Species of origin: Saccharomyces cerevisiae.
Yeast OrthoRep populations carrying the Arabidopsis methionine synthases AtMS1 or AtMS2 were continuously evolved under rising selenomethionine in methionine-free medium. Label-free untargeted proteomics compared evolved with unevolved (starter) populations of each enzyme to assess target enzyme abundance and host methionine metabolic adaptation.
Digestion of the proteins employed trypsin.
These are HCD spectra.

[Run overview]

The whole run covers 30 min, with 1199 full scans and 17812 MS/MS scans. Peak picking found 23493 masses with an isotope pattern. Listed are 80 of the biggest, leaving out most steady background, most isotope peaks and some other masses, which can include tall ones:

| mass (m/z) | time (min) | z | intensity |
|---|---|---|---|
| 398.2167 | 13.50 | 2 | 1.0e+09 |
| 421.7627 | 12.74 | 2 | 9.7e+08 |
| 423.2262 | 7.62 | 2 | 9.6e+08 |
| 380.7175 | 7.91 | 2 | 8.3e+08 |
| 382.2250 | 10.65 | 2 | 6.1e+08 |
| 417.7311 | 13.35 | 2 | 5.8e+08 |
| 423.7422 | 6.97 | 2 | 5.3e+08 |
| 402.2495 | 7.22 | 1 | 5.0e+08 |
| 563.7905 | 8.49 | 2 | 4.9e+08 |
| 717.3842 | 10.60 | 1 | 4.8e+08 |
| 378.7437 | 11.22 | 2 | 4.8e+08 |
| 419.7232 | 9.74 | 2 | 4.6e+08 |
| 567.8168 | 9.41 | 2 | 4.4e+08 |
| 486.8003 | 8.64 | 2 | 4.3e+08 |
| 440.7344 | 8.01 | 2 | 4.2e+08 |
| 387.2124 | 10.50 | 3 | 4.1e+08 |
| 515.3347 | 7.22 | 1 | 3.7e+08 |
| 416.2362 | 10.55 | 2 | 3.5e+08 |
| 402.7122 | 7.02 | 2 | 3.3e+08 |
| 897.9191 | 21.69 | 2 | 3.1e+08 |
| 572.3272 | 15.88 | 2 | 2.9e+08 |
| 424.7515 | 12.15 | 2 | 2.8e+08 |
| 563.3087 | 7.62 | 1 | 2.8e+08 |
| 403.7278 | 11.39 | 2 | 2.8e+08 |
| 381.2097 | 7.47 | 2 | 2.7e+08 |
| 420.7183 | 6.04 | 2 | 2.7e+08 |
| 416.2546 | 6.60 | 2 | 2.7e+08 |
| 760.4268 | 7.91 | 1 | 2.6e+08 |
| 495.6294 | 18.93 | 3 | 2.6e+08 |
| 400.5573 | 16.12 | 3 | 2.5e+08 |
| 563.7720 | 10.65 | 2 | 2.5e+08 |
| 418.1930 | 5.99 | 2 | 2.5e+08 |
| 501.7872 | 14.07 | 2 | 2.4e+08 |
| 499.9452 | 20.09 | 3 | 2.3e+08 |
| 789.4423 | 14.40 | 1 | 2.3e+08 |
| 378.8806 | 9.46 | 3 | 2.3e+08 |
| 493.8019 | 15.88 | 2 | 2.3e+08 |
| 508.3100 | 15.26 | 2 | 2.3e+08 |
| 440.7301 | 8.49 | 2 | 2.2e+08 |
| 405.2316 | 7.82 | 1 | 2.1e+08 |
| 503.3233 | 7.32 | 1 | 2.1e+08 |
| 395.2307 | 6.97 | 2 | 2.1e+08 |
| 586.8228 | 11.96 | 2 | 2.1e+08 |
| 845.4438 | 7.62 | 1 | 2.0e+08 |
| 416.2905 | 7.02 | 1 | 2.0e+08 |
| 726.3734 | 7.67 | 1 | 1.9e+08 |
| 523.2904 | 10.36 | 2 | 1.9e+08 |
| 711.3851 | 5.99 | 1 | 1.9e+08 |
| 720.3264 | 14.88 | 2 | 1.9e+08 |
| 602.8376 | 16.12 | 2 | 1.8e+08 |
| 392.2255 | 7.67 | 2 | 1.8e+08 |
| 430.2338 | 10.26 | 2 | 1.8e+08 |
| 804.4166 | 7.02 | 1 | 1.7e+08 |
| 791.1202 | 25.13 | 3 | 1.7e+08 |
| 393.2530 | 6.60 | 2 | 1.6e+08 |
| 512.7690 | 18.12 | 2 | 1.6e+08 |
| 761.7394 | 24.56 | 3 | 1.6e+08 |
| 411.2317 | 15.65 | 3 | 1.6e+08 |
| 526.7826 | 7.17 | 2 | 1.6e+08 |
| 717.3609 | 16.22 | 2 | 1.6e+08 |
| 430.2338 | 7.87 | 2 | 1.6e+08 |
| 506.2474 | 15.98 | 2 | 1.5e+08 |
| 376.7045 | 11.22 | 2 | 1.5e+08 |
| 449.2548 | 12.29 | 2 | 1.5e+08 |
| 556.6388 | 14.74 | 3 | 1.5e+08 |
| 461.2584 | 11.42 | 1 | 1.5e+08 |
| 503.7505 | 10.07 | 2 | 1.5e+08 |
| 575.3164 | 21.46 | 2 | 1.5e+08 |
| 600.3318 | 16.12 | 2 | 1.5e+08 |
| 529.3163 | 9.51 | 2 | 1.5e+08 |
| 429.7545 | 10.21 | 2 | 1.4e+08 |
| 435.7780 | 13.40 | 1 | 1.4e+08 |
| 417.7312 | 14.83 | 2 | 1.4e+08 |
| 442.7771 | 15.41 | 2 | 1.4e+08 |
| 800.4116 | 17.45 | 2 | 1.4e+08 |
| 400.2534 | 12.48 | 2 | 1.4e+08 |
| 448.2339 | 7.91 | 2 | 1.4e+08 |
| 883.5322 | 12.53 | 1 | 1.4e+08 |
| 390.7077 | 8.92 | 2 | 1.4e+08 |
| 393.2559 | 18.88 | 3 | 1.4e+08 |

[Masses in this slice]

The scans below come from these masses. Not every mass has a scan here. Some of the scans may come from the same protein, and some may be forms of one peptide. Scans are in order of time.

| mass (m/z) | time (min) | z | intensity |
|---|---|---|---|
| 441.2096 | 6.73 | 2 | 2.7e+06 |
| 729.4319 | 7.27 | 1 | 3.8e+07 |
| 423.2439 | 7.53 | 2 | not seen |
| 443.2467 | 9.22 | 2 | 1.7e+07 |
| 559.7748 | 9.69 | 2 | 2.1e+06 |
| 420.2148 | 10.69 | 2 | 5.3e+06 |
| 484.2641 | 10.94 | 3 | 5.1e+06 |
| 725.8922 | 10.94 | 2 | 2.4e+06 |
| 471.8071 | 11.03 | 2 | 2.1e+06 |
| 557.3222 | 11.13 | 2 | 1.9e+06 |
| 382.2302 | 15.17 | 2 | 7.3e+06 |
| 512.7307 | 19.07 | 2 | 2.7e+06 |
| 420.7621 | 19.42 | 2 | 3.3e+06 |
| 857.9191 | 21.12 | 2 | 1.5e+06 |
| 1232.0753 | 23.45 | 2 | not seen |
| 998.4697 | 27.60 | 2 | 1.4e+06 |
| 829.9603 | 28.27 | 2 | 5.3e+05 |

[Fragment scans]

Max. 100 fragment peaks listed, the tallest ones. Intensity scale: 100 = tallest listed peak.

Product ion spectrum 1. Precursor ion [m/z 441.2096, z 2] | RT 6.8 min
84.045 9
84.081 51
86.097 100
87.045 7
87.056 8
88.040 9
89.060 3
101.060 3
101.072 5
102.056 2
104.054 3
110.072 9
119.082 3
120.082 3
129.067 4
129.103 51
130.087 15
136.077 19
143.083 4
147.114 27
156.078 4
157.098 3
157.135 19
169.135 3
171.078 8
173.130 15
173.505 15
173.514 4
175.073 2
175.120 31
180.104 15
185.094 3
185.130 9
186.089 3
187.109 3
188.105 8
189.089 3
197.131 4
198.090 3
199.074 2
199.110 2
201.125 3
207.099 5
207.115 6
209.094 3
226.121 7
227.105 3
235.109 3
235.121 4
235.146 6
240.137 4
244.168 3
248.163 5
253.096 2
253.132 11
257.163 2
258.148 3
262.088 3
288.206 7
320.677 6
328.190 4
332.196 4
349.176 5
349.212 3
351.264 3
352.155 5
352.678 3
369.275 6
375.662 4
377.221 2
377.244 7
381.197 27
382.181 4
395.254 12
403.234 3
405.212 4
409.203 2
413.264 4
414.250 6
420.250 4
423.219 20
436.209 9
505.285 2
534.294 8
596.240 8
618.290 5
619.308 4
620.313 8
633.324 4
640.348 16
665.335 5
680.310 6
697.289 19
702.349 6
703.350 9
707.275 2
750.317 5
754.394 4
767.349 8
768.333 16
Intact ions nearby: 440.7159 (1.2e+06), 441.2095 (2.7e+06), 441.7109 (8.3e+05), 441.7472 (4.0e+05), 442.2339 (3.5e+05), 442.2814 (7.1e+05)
Sequences that fit:
1. LATC[+57.0215]SSDK [near certain]
Marked peaks: 147.11 y1 +K | 349.18 y3 +SD | 436.21 y4 +S | 596.24 y5 +C[+57.0215] | 697.29 y6 +T | 768.33 y7 +A | 185.13 b2 +LA | 129.10 y1-H2O | 130.09 y1-NH3 | 750.32 y7-H2O | 375.66 y7-H2O 2+ | 157.14 a2 | 84.08 imm(K-NH3) | 86.10 imm(L/I) | 88.04 imm(D)

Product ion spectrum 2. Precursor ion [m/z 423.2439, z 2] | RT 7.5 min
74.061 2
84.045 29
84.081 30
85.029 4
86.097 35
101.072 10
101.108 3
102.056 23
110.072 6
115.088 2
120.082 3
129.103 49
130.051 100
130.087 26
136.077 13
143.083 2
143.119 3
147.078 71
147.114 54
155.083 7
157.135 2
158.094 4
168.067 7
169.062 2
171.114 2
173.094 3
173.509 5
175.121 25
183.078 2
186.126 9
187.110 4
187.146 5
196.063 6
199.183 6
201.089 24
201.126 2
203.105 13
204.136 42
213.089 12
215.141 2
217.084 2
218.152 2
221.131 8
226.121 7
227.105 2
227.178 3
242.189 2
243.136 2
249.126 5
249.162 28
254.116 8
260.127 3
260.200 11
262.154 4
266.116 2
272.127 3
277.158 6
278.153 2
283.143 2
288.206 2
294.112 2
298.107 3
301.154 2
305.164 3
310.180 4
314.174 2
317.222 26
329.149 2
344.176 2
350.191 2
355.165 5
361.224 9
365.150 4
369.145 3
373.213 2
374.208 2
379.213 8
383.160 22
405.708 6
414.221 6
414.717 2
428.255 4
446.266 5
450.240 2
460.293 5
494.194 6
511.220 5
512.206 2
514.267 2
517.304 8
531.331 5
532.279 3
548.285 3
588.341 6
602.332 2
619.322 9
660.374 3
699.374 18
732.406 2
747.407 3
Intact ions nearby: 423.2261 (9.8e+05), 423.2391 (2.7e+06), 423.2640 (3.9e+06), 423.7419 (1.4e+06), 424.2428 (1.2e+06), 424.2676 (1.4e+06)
Sequences that fit:
1. KEAAELGK [near certain]
Marked peaks: 147.11 y1 +K | 204.14 y2 +G | 317.22 y3 +L | 446.27 y4 +E | 517.30 y5 +A | 588.34 y6 +A | 699.37 b7 | 350.19 b7 2+ | 129.10 y1-H2O | 130.09 y1-NH3 | 186.13 y2-H2O | 187.11 y2-NH3 | 428.26 y4-H2O | 101.11 a1 | 254.12 internal EAA-H2O | 272.13 internal EAA | 314.17 internal AEL | 84.05 imm(E-H2O) | 84.08 imm(K-NH3) | 86.10 imm(L/I) | 102.06 imm(E)

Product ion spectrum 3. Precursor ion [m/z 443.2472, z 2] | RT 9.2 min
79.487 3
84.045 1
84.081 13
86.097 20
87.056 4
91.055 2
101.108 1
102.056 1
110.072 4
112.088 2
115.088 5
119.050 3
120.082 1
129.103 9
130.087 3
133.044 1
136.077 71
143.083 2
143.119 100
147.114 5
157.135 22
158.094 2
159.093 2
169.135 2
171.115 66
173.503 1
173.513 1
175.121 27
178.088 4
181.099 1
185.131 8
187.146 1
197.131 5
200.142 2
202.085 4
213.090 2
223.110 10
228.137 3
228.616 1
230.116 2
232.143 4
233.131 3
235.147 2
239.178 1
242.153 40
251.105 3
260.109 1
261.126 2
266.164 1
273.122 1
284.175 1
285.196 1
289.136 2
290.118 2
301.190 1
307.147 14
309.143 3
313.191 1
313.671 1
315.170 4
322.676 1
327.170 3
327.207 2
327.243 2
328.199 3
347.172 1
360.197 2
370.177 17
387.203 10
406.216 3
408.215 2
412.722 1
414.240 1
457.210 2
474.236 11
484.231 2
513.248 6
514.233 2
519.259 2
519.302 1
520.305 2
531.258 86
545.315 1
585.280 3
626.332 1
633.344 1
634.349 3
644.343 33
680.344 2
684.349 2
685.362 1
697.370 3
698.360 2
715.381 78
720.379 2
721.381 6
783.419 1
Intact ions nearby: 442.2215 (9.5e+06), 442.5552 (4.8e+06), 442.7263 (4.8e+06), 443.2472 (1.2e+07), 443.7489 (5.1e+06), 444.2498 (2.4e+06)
Sequences that fit:
1. AVALGSPDR [near certain]
Marked peaks: 175.12 y1 +R | 387.20 y3 +PD | 474.24 y4 +S | 531.26 y5 +G | 644.34 y6 +L | 322.68 y6 2+ | 715.38 y7 +A | 171.12 b2 +AV | 242.15 b3 +A | 158.09 y1-NH3 | 273.12 y2-NH3 | 370.18 y3-NH3 | 457.21 y4-NH3 | 228.62 y4-H2O 2+ | 513.25 y5-H2O | 514.23 y5-NH3 | 626.33 y6-H2O | 313.67 y6-H2O 2+ | 697.37 y7-H2O | 698.36 y7-NH3 | 143.12 a2 | 157.14 internal AL-CO | 185.13 internal AL | 213.09 internal PD | 86.10 imm(L/I) | 112.09 imm(R-NH3)
Probably mixed in: YSNLVC[+57.0215]K (2+, m/z 442.22): 147.11 y1 | 251.11 b2 | 307.15 y2 | 406.22 y3 | 519.30 y4 | 633.34 y5 | 720.38 y6

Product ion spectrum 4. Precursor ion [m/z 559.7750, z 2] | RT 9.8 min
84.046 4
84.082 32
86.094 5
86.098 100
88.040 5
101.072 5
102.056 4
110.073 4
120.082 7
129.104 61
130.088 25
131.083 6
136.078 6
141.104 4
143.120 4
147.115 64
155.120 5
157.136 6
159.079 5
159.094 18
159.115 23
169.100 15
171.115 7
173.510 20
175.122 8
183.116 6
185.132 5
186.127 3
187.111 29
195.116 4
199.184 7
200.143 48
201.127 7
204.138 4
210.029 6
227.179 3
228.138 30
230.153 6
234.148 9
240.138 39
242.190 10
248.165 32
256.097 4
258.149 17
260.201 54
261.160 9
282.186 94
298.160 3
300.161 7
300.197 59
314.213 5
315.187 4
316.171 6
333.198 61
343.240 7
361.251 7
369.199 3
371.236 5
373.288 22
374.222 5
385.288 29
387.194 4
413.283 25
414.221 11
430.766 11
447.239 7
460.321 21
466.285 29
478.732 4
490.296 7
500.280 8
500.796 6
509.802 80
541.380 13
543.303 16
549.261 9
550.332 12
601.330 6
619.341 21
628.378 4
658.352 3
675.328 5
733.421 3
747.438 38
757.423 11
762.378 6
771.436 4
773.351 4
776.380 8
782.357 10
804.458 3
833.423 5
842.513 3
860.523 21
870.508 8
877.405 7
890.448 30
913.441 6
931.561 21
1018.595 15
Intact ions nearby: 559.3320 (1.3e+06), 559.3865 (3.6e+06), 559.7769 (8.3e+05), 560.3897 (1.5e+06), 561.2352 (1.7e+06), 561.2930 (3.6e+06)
Sequences that fit:
1. AGLDNVDAESK [very likely]
Marked peaks: 147.12 y1 +K | 234.15 y2 +S | 549.26 y5 +DAE | 877.41 y8 +DNV | 130.09 y1-NH3 | 101.07 a2 | 84.05 imm(E-H2O) | 84.08 imm(K-NH3) | 86.10 imm(L/I) | 88.04 imm(D) | 102.06 imm(E)

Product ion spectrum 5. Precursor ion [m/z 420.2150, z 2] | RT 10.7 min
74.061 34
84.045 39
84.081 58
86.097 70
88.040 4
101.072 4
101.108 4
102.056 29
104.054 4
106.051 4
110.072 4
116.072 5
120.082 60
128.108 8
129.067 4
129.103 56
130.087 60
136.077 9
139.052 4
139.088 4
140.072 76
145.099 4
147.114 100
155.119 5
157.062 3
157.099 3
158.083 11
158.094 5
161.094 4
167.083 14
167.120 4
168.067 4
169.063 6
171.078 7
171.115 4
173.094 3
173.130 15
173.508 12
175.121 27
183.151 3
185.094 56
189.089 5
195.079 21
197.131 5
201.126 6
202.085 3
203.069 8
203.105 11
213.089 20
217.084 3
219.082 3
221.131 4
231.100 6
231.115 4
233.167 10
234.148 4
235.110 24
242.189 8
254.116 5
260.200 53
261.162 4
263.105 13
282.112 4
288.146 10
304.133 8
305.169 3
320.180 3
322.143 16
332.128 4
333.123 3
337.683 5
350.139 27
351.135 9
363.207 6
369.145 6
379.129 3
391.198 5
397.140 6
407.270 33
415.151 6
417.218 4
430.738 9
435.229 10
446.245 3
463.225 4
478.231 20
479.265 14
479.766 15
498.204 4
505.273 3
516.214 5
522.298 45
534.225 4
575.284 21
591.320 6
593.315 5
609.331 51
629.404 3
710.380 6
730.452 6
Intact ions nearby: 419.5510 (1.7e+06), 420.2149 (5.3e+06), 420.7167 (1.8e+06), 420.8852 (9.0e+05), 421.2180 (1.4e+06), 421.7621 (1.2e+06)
Sequences that fit:
1. ETSN[+0.9840]FIK [near certain]
Marked peaks: 147.11 y1 +K | 260.20 y2 +I | 407.27 y3 +F | 522.30 y4 +N[+0.9840] | 609.33 y5 +S | 305.17 y5 2+ | 710.38 y6 +T | 231.10 b2 +ET | 129.10 y1-H2O | 130.09 y1-NH3 | 242.19 y2-H2O | 505.27 y4-NH3 | 591.32 y5-H2O | 213.09 b2-H2O | 415.15 b4-H2O | 102.06 a1 | 203.11 a2 | 332.13 internal SN[+0.9840]F-H2O | 350.14 internal SN[+0.9840]F | 463.23 internal SN[+0.9840]FI | 74.06 imm(T) | 84.05 imm(E-H2O) | 84.08 imm(K-NH3) | 86.10 imm(L/I) | 101.11 imm(K) | 120.08 imm(F)

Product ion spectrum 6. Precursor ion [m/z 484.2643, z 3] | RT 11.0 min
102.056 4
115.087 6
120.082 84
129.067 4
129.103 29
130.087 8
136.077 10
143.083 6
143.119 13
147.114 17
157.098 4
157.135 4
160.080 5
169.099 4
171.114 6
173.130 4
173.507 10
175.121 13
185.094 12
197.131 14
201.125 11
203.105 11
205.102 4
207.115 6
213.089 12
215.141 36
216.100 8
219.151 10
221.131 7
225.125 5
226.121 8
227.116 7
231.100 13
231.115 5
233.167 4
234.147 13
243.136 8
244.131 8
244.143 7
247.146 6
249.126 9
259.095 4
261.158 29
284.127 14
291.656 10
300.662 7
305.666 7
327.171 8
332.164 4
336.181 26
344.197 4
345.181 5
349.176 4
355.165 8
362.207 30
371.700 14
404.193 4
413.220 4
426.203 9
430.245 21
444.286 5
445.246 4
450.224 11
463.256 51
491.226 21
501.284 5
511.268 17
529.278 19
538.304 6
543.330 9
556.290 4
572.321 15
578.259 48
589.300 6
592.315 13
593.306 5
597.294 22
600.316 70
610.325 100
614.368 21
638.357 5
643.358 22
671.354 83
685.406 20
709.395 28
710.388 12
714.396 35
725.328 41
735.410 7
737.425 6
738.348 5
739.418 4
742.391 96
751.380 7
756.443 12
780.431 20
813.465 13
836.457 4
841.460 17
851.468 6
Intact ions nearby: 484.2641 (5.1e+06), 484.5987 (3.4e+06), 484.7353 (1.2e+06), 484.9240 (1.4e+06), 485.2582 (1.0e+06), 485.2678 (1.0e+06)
Sequences that fit:
1. SRPSTAAAVFTTNK [near certain]
Marked peaks: 147.11 y1 +K | 261.16 y2 +N | 362.21 y3 +T | 463.26 y4 +T | 610.33 y5 +F | 305.67 y5 2+ | 709.40 y6 +V | 780.43 y7 +A | 851.47 y8 +A | 244.14 b2 +SR | 529.28 b5 +PST | 600.32 b6 +A | 300.66 b6 2+ | 671.35 b7 +A | 336.18 b7 2+ | 742.39 b8 +A | 371.70 b8 2+ | 841.46 b9 +V | 129.10 y1-H2O | 130.09 y1-NH3 | 244.13 y2-NH3 | 344.20 y3-H2O | 345.18 y3-NH3 | 445.25 y4-H2O | 592.32 y5-H2O | 227.12 b2-NH3 | 511.27 b5-H2O | 291.66 b6-H2O 2+ | 327.17 b7-H2O 2+ | 501.28 a5 | 572.32 a6 | 643.36 a7 | 714.40 a8 | 813.47 a9 | 115.09 internal AA-CO | 143.08 internal AA | 143.12 internal AV-CO | 157.10 internal PS-CO | 171.11 internal AV | 185.09 internal PS | 203.11 internal TT | 216.10 internal TN | 219.15 internal VF-CO | 221.13 internal FT-CO | 231.12 internal FT-H2O | 247.15 internal VF | 249.13 internal FT | 120.08 imm(F)

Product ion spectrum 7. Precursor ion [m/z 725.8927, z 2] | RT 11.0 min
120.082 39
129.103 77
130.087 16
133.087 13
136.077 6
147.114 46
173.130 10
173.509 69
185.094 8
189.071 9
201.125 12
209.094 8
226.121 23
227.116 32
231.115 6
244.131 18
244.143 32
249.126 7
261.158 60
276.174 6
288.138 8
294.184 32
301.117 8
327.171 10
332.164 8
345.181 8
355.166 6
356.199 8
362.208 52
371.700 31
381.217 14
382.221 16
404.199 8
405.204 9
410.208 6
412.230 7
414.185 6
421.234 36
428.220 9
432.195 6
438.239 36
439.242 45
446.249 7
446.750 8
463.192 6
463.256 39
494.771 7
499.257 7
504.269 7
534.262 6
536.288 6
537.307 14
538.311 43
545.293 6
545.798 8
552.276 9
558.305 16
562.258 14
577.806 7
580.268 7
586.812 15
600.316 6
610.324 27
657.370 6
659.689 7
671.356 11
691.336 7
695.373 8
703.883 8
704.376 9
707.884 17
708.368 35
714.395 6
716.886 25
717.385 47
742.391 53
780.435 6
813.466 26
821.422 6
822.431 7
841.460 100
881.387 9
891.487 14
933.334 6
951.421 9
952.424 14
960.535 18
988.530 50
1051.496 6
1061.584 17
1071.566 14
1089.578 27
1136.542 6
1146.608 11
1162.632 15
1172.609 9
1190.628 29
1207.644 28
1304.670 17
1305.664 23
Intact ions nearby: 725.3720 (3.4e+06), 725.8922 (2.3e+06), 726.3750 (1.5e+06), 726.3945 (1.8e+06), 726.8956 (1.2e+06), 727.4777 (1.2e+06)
Same neutral mass as scan 6, at another charge and at about the same time. Shared peaks include scan 6's b8 2+, b9, y1, y2, y3, y4, y5 and y7.
Sequences that fit:
1. SRPSTAAAVFTTNK [near certain]
Marked peaks: 147.11 y1 +K | 261.16 y2 +N | 362.21 y3 +T | 463.26 y4 +T | 610.32 y5 +F | 780.44 y7 +AV | 1207.64 y12 | 244.14 b2 +SR | 600.32 b6 | 671.36 b7 +A | 742.39 b8 +A | 371.70 b8 2+ | 841.46 b9 +V | 421.23 b9 2+ | 988.53 b10 +F | 494.77 b10 2+ | 1089.58 b11 +T | 545.29 b11 2+ | 1190.63 b12 +T | 1304.67 b13 +N | 129.10 y1-H2O | 130.09 y1-NH3 | 244.13 y2-NH3 | 345.18 y3-NH3 | 227.12 b2-NH3 | 412.23 b9-H2O 2+ | 1071.57 b11-H2O | 536.29 b11-H2O 2+ | 1172.61 b12-H2O | 586.81 b12-H2O 2+ | 714.40 a8 | 813.47 a9 | 960.54 a10 | 1061.58 a11 | 1162.63 a12 | 716.89 precursor-H2O 2+ | 717.39 precursor-NH3 2+ | 185.09 internal PS | 231.12 internal FT-H2O | 249.13 internal FT | 428.22 internal PSTAA | 499.26 internal PSTAAA | 120.08 imm(F) | 545.80 b11 2+ M+1 | 1305.66 b13 M+1

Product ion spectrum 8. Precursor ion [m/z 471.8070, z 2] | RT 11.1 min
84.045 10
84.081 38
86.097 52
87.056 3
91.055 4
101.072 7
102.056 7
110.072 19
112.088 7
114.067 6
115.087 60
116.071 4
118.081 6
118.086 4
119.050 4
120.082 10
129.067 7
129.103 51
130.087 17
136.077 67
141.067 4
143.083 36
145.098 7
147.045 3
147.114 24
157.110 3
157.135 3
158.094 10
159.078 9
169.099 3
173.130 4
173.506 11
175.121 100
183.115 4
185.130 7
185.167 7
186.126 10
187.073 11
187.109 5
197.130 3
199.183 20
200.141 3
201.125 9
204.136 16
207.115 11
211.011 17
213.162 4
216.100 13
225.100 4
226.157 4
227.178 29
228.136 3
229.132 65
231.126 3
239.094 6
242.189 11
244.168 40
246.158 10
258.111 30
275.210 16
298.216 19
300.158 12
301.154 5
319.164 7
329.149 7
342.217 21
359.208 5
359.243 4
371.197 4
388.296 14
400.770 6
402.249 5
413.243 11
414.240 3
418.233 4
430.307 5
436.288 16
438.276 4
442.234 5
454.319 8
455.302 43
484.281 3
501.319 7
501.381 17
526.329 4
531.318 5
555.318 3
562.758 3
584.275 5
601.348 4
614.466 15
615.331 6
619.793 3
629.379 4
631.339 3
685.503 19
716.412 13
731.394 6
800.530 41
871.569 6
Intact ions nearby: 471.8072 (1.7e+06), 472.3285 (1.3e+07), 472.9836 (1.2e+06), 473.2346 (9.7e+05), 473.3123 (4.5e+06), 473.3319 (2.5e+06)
Sequences that fit:
1. ALEGALKIK [likely]
Marked peaks: 147.11 y1 +K | 388.30 y3 +KI | 501.38 y4 +L | 871.57 y8 | 436.29 y8 2+ | 185.13 b2 +AL | 371.20 b4 +EG | 442.23 b5 +A | 555.32 b6 +L | 129.10 y1-H2O | 130.09 y1-NH3 | 242.19 y2-H2O | 157.14 a2 | 414.24 a5 | 84.05 imm(E-H2O) | 84.08 imm(K-NH3) | 86.10 imm(L/I) | 102.06 imm(E)

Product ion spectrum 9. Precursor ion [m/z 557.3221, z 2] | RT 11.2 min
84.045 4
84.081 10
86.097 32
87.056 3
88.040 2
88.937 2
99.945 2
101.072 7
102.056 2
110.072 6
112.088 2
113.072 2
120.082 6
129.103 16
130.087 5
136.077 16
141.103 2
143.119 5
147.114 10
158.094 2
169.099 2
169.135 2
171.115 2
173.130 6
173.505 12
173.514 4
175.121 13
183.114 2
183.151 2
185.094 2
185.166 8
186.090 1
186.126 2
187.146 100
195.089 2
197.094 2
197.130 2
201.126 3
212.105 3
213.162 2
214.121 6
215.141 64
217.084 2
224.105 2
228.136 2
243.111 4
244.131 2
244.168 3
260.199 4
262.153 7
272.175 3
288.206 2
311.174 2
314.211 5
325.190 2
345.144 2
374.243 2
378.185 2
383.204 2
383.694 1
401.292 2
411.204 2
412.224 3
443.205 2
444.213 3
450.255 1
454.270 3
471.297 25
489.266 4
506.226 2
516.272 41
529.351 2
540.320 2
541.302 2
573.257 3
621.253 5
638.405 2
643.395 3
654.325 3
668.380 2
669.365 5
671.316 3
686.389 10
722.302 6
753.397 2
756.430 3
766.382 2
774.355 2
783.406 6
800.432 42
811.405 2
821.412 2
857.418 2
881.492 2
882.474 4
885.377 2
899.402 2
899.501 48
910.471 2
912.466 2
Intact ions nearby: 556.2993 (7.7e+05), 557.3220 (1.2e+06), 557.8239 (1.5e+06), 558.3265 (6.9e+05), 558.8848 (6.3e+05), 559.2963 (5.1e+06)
Sequences that fit:
1. TLVNQSPNLK [near certain]
Marked peaks: 147.11 y1 +K | 260.20 y2 +L | 374.24 y3 +N | 471.30 y4 +P | 686.39 y6 +QS | 800.43 y7 +N | 899.50 y8 +V | 450.26 y8 2+ | 215.14 b2 +TL | 314.21 b3 +V | 129.10 y1-H2O | 130.09 y1-NH3 | 454.27 y4-NH3 | 540.32 y5-H2O | 541.30 y5-NH3 | 668.38 y6-H2O | 669.37 y6-NH3 | 783.41 y7-NH3 | 881.49 y8-H2O | 882.47 y8-NH3 | 197.13 b2-H2O | 187.15 a2 | 185.09 internal SP | 185.17 internal LV-CO | 186.13 internal VN-CO | 212.11 internal PN | 213.16 internal LV | 214.12 internal VN | 228.14 internal NL | 243.11 internal NQ | 325.19 internal PNL | 412.22 internal SPNL | 84.05 imm(Q-NH3) | 84.08 imm(K-NH3) | 86.10 imm(L/I) | 87.06 imm(N) | 101.07 imm(Q)

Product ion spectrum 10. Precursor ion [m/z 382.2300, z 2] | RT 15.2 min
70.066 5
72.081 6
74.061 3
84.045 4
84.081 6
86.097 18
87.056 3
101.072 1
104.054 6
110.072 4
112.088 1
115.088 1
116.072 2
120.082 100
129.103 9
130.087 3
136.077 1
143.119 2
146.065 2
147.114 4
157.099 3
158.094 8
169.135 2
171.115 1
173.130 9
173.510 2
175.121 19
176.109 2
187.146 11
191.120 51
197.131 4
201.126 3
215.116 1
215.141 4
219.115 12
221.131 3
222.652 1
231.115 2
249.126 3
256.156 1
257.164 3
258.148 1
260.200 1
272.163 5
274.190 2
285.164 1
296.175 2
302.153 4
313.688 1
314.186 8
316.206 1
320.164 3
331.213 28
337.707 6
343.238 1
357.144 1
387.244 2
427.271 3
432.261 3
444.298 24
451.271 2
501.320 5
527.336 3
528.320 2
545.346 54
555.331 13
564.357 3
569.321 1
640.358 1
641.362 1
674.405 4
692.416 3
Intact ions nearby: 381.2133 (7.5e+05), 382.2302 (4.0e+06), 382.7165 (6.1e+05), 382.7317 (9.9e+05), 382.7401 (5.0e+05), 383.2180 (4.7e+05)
Sequences that fit:
1. AFTLGVR [near certain]
Marked peaks: 175.12 y1 +R | 274.19 y2 +V | 331.21 y3 +G | 444.30 y4 +L | 222.65 y4 2+ | 545.35 y5 +T | 692.42 y6 +F | 219.12 b2 +AF | 320.16 b3 +T | 158.09 y1-NH3 | 257.16 y2-NH3 | 314.19 y3-NH3 | 427.27 y4-NH3 | 527.34 y5-H2O | 528.32 y5-NH3 | 674.41 y6-H2O | 337.71 y6-H2O 2+ | 302.15 b3-H2O | 191.12 a2 | 129.10 internal GV-CO | 143.12 internal LG-CO | 157.10 internal GV | 171.12 internal LG | 187.15 internal TL-CO | 197.13 internal TL-H2O | 215.14 internal TL | 221.13 internal FT-CO | 231.12 internal FT-H2O | 249.13 internal FT | 272.16 internal TLG | 72.08 imm(V) | 74.06 imm(T) | 86.10 imm(L/I) | 112.09 imm(R-NH3) | 120.08 imm(F)

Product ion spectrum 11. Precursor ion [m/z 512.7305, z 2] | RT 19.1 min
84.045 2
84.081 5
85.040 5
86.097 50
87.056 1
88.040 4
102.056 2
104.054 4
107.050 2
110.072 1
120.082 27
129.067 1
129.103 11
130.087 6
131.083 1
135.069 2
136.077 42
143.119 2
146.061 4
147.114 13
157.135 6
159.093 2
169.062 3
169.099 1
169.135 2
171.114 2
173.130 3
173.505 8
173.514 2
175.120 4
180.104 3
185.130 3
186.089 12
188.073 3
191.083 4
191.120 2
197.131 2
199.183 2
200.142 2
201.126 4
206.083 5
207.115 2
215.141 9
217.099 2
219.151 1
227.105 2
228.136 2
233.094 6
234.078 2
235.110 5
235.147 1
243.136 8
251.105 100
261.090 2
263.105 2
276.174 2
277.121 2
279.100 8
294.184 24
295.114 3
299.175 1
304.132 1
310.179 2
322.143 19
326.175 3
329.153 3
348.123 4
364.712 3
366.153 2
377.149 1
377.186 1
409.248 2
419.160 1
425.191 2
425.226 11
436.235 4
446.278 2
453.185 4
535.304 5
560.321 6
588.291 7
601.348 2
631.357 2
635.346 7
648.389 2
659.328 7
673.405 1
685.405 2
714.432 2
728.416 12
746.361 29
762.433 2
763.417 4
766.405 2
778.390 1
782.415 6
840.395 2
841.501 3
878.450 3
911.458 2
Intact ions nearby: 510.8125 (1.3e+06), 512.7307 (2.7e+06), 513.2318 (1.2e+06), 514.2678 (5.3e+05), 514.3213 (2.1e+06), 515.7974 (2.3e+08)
Sequences that fit:
1. DYSAYMFK [near certain]
Marked peaks: 147.11 y1 +K | 294.18 y2 +F | 425.23 y3 +M | 588.29 y4 +Y | 659.33 y5 +A | 746.36 y6 +S | 279.10 b2 +DY | 129.10 y1-H2O | 130.09 y1-NH3 | 276.17 y2-H2O | 261.09 b2-H2O | 348.12 b3-H2O | 419.16 b4-H2O | 88.04 a1 | 251.11 a2 | 207.12 internal AY-CO | 235.11 internal AY | 295.11 internal YM | 304.13 internal YSA-H2O | 322.14 internal YSA | 366.15 internal AYM | 453.19 internal SAYM | 84.08 imm(K-NH3) | 104.05 imm(M) | 120.08 imm(F) | 136.08 imm(Y)

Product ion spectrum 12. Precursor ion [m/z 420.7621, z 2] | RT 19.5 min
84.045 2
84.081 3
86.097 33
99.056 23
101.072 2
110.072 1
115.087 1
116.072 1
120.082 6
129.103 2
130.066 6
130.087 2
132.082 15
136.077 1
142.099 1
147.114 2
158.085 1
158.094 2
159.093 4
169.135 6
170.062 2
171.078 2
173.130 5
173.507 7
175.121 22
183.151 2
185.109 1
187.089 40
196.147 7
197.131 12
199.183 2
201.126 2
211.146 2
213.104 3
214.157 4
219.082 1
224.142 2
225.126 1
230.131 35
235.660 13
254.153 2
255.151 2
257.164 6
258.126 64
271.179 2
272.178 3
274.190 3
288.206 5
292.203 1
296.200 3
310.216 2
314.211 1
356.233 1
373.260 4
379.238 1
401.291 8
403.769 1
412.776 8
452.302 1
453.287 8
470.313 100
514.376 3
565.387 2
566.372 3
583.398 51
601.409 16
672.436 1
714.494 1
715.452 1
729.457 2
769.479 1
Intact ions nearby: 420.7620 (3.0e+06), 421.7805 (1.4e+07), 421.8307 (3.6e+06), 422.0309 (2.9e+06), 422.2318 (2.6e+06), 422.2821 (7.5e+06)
Sequences that fit:
1. AWLPVVR [near certain]
Marked peaks: 175.12 y1 +R | 274.19 y2 +V | 373.26 y3 +V | 470.31 y4 +P | 235.66 y4 2+ | 583.40 y5 +L | 292.20 y5 2+ | 769.48 y6 +W | 258.13 b2 +AW | 158.09 y1-NH3 | 257.16 y2-NH3 | 356.23 y3-NH3 | 452.30 y4-H2O | 453.29 y4-NH3 | 566.37 y5-NH3 | 230.13 a2 | 169.14 internal PV-CO | 183.15 internal LP-CO | 197.13 internal PV | 211.15 internal LP | 296.20 internal PVV | 310.22 internal LPV | 86.10 imm(L/I) | 159.09 imm(W)

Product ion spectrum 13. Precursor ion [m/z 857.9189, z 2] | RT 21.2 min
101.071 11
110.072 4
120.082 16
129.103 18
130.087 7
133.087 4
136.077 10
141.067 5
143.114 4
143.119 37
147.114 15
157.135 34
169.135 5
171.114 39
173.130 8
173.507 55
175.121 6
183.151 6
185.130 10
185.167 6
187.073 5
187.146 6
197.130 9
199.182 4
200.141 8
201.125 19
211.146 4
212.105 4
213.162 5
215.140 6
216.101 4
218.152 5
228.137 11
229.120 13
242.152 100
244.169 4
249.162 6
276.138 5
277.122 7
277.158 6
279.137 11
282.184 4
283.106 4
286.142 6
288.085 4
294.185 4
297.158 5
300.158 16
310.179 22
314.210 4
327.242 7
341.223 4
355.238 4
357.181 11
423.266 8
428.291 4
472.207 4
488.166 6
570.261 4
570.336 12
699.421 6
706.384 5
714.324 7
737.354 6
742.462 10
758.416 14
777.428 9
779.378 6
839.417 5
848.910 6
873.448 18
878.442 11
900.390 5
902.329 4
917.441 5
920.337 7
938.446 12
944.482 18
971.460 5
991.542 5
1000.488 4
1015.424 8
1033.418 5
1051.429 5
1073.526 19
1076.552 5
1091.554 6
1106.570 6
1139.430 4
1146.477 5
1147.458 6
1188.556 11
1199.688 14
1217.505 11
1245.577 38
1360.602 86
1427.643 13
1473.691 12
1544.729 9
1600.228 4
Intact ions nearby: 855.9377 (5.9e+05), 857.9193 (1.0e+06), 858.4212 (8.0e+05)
Sequences that fit:
1. GIAIDGDEADSTFIYK [near certain]
Marked peaks: 147.11 y1 +K | 310.18 y2 +Y | 423.27 y3 +I | 570.34 y4 +F | 758.42 y6 +ST | 873.45 y7 +D | 944.48 y8 +A | 1073.53 y9 +E | 1188.56 y10 +D | 1245.58 y11 +G | 1360.60 y12 +D | 1473.69 y13 +I | 737.35 y13 2+ | 1544.73 y14 +A | 171.11 b2 +GI | 242.15 b3 +A | 355.24 b4 +I | 129.10 y1-H2O | 130.09 y1-NH3 | 143.12 a2 | 327.24 a4 | 848.91 precursor-H2O 2+ | 157.14 internal IA-CO | 185.13 internal IA | 187.07 internal AD | 201.13 internal ID-CO | 229.12 internal ID | 249.16 internal IY-CO | 277.16 internal IY | 286.14 internal IDG | 288.09 internal DGD | 300.16 internal AID | 357.18 internal AIDG | 120.08 imm(F) | 136.08 imm(Y)

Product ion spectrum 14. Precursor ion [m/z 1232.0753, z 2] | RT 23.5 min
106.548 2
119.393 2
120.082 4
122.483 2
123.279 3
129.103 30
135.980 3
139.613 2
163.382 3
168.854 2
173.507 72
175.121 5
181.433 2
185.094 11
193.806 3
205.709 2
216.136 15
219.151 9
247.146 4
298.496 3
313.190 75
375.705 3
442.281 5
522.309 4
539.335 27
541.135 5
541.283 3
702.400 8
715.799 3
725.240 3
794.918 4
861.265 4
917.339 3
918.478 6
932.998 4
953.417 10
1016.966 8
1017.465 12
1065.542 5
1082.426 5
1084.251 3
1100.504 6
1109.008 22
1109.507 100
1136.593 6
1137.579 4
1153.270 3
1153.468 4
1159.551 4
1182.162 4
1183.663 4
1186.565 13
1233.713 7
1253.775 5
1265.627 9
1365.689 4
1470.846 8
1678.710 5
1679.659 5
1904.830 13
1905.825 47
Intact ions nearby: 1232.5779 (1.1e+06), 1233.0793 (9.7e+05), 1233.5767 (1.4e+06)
Sequences that fit: unknown

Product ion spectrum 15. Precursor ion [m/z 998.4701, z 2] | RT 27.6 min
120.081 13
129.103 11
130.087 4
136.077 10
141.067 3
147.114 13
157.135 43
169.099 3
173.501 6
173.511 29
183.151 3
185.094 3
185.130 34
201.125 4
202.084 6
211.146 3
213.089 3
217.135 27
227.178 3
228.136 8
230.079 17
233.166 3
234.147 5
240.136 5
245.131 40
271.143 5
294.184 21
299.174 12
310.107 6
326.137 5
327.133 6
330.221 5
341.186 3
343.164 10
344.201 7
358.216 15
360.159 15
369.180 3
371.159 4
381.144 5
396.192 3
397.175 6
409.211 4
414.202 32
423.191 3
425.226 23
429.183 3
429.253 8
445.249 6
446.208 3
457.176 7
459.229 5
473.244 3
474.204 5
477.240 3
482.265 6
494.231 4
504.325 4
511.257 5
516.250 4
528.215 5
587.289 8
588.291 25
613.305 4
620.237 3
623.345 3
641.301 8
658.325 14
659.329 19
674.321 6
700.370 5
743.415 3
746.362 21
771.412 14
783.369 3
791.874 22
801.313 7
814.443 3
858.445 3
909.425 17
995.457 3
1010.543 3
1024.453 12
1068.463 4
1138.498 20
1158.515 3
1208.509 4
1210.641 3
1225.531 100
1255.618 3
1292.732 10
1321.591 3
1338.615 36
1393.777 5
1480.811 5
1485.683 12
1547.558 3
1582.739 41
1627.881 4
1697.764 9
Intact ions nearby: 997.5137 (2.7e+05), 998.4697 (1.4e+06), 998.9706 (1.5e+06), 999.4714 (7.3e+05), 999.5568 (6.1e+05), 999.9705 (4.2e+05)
Relative to scan 11, the neutral mass is about 971.48 Da heavier. The peaks in common include scan 11's y1, y2, y3, y4, y5 and y6.
Sequences that fit:
1. ALNDPFISNDYSAYMFK [near certain]
Marked peaks: 147.11 y1 +K | 294.18 y2 +F | 425.23 y3 +M | 588.29 y4 +Y | 659.33 y5 +A | 746.36 y6 +S | 909.43 y7 +Y | 1024.45 y8 +D | 1138.50 y9 +N | 1225.53 y10 +S | 1338.62 y11 +I | 1485.68 y12 +F | 1582.74 y13 +P | 791.87 y13 2+ | 1697.76 y14 +D | 185.13 b2 +AL | 299.17 b3 +N | 414.20 b4 +D | 511.26 b5 +P | 658.33 b6 +F | 771.41 b7 +I | 858.45 b8 +S | 129.10 y1-H2O | 130.09 y1-NH3 | 1208.51 y10-NH3 | 1321.59 y11-NH3 | 396.19 b4-H2O | 397.18 b4-NH3 | 494.23 b5-NH3 | 641.30 b6-NH3 | 157.14 a2 | 743.42 a7 | 185.09 internal DP-CO | 201.13 internal IS | 202.08 internal SN | 213.09 internal DP | 217.14 internal PF-CO | 228.14 internal LN | 230.08 internal ND | 245.13 internal PF | 327.13 internal NDP | 343.16 internal LND | 358.22 internal PFI | 360.16 internal DPF | 445.25 internal PFIS | 473.24 internal DPFI | 474.20 internal NDPF | 674.32 internal PFISND | 120.08 imm(F) | 136.08 imm(Y)

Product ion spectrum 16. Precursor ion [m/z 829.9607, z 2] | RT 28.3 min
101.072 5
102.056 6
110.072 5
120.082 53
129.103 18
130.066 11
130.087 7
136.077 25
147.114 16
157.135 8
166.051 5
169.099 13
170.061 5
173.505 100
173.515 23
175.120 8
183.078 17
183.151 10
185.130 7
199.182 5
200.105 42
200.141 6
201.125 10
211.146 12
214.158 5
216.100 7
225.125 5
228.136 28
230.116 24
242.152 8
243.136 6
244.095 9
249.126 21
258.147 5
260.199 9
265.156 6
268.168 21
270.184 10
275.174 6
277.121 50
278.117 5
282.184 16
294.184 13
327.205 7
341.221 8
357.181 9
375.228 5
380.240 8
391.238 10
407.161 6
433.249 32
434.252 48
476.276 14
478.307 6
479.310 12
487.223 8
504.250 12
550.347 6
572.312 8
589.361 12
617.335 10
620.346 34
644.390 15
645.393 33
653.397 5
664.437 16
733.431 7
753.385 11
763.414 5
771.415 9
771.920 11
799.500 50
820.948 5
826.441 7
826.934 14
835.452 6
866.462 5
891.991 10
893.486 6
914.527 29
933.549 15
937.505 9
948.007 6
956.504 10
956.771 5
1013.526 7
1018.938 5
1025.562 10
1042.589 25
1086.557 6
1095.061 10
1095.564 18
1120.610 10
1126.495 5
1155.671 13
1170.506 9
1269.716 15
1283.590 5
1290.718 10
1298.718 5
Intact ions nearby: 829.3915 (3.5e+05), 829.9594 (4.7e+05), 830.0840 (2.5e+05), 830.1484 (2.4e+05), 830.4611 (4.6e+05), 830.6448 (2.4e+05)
Sequences that fit:
1. FELNLQDPIITDLK [near certain]
Marked peaks: 147.11 y1 +K | 260.20 y2 +L | 375.23 y3 +D | 476.28 y4 +T | 589.36 y5 +I | 799.50 y7 +PI | 914.53 y8 +D | 1042.59 y9 +Q | 1155.67 y10 +L | 1269.72 y11 +N | 277.12 b2 +FE | 504.25 b4 +LN | 617.34 b5 +L | 129.10 y1-H2O | 130.09 y1-NH3 | 1025.56 y9-NH3 | 487.22 b4-NH3 | 249.13 a2 | 820.95 precursor-H2O 2+ | 341.22 internal LNL | 357.18 internal ELN | 653.40 internal PIITDL | 101.07 imm(Q) | 102.06 imm(E) | 120.08 imm(F)

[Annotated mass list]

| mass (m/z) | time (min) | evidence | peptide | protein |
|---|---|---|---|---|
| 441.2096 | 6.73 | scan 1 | LATC[+57.0215]SSDK | SEC13 |
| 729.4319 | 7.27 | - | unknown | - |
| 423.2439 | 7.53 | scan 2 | KEAAELGK | TEF1 |
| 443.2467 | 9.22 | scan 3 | AVALGSPDR | VMA1 |
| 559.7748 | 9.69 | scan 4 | AGLDNVDAESK | SUI3 |
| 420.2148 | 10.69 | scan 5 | ETSN[+0.9840]FIK | TEF1 |
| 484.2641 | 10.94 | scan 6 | SRPSTAAAVFTTNK | ARG7 |
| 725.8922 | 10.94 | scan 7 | SRPSTAAAVFTTNK | ARG7 |
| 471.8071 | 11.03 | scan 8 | ALEGALKIK (uncertain) | GFA1, if the peptide is right |
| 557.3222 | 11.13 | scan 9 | TLVNQSPNLK | GGA2 |
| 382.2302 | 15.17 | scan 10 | AFTLGVR | TEF1 |
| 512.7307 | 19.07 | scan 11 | DYSAYMFK | TDH2 |
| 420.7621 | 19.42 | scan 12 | AWLPVVR | GFA1 |
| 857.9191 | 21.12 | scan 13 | GIAIDGDEADSTFIYK | GFA1 |
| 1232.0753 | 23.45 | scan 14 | unknown | - |
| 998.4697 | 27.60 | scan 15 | ALNDPFISNDYSAYMFK | TDH2 |
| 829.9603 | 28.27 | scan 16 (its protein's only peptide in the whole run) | FELNLQDPIITDLK | NAN1 (rests on one peptide) |

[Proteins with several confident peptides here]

- Scans 2, 5 and 10: 3 peptides of Elongation factor 1-alpha (TEF1, P02994). These scans cover residues 44-51, 140-146 and 171-177 of its 458 residues.
- Scans 11 and 15: 2 peptides of Glyceraldehyde-3-phosphate dehydrogenase 2 (TDH2, P00358). These scans cover residues 30-46 of its 332 residues.
- Scans 12 and 13: 2 peptides of Glutamine--fructose-6-phosphate aminotransferase [isomerizing] (GFA1, P14742). These scans cover residues 39-54 and 389-395 of its 717 residues. Scan 8 may belong here too.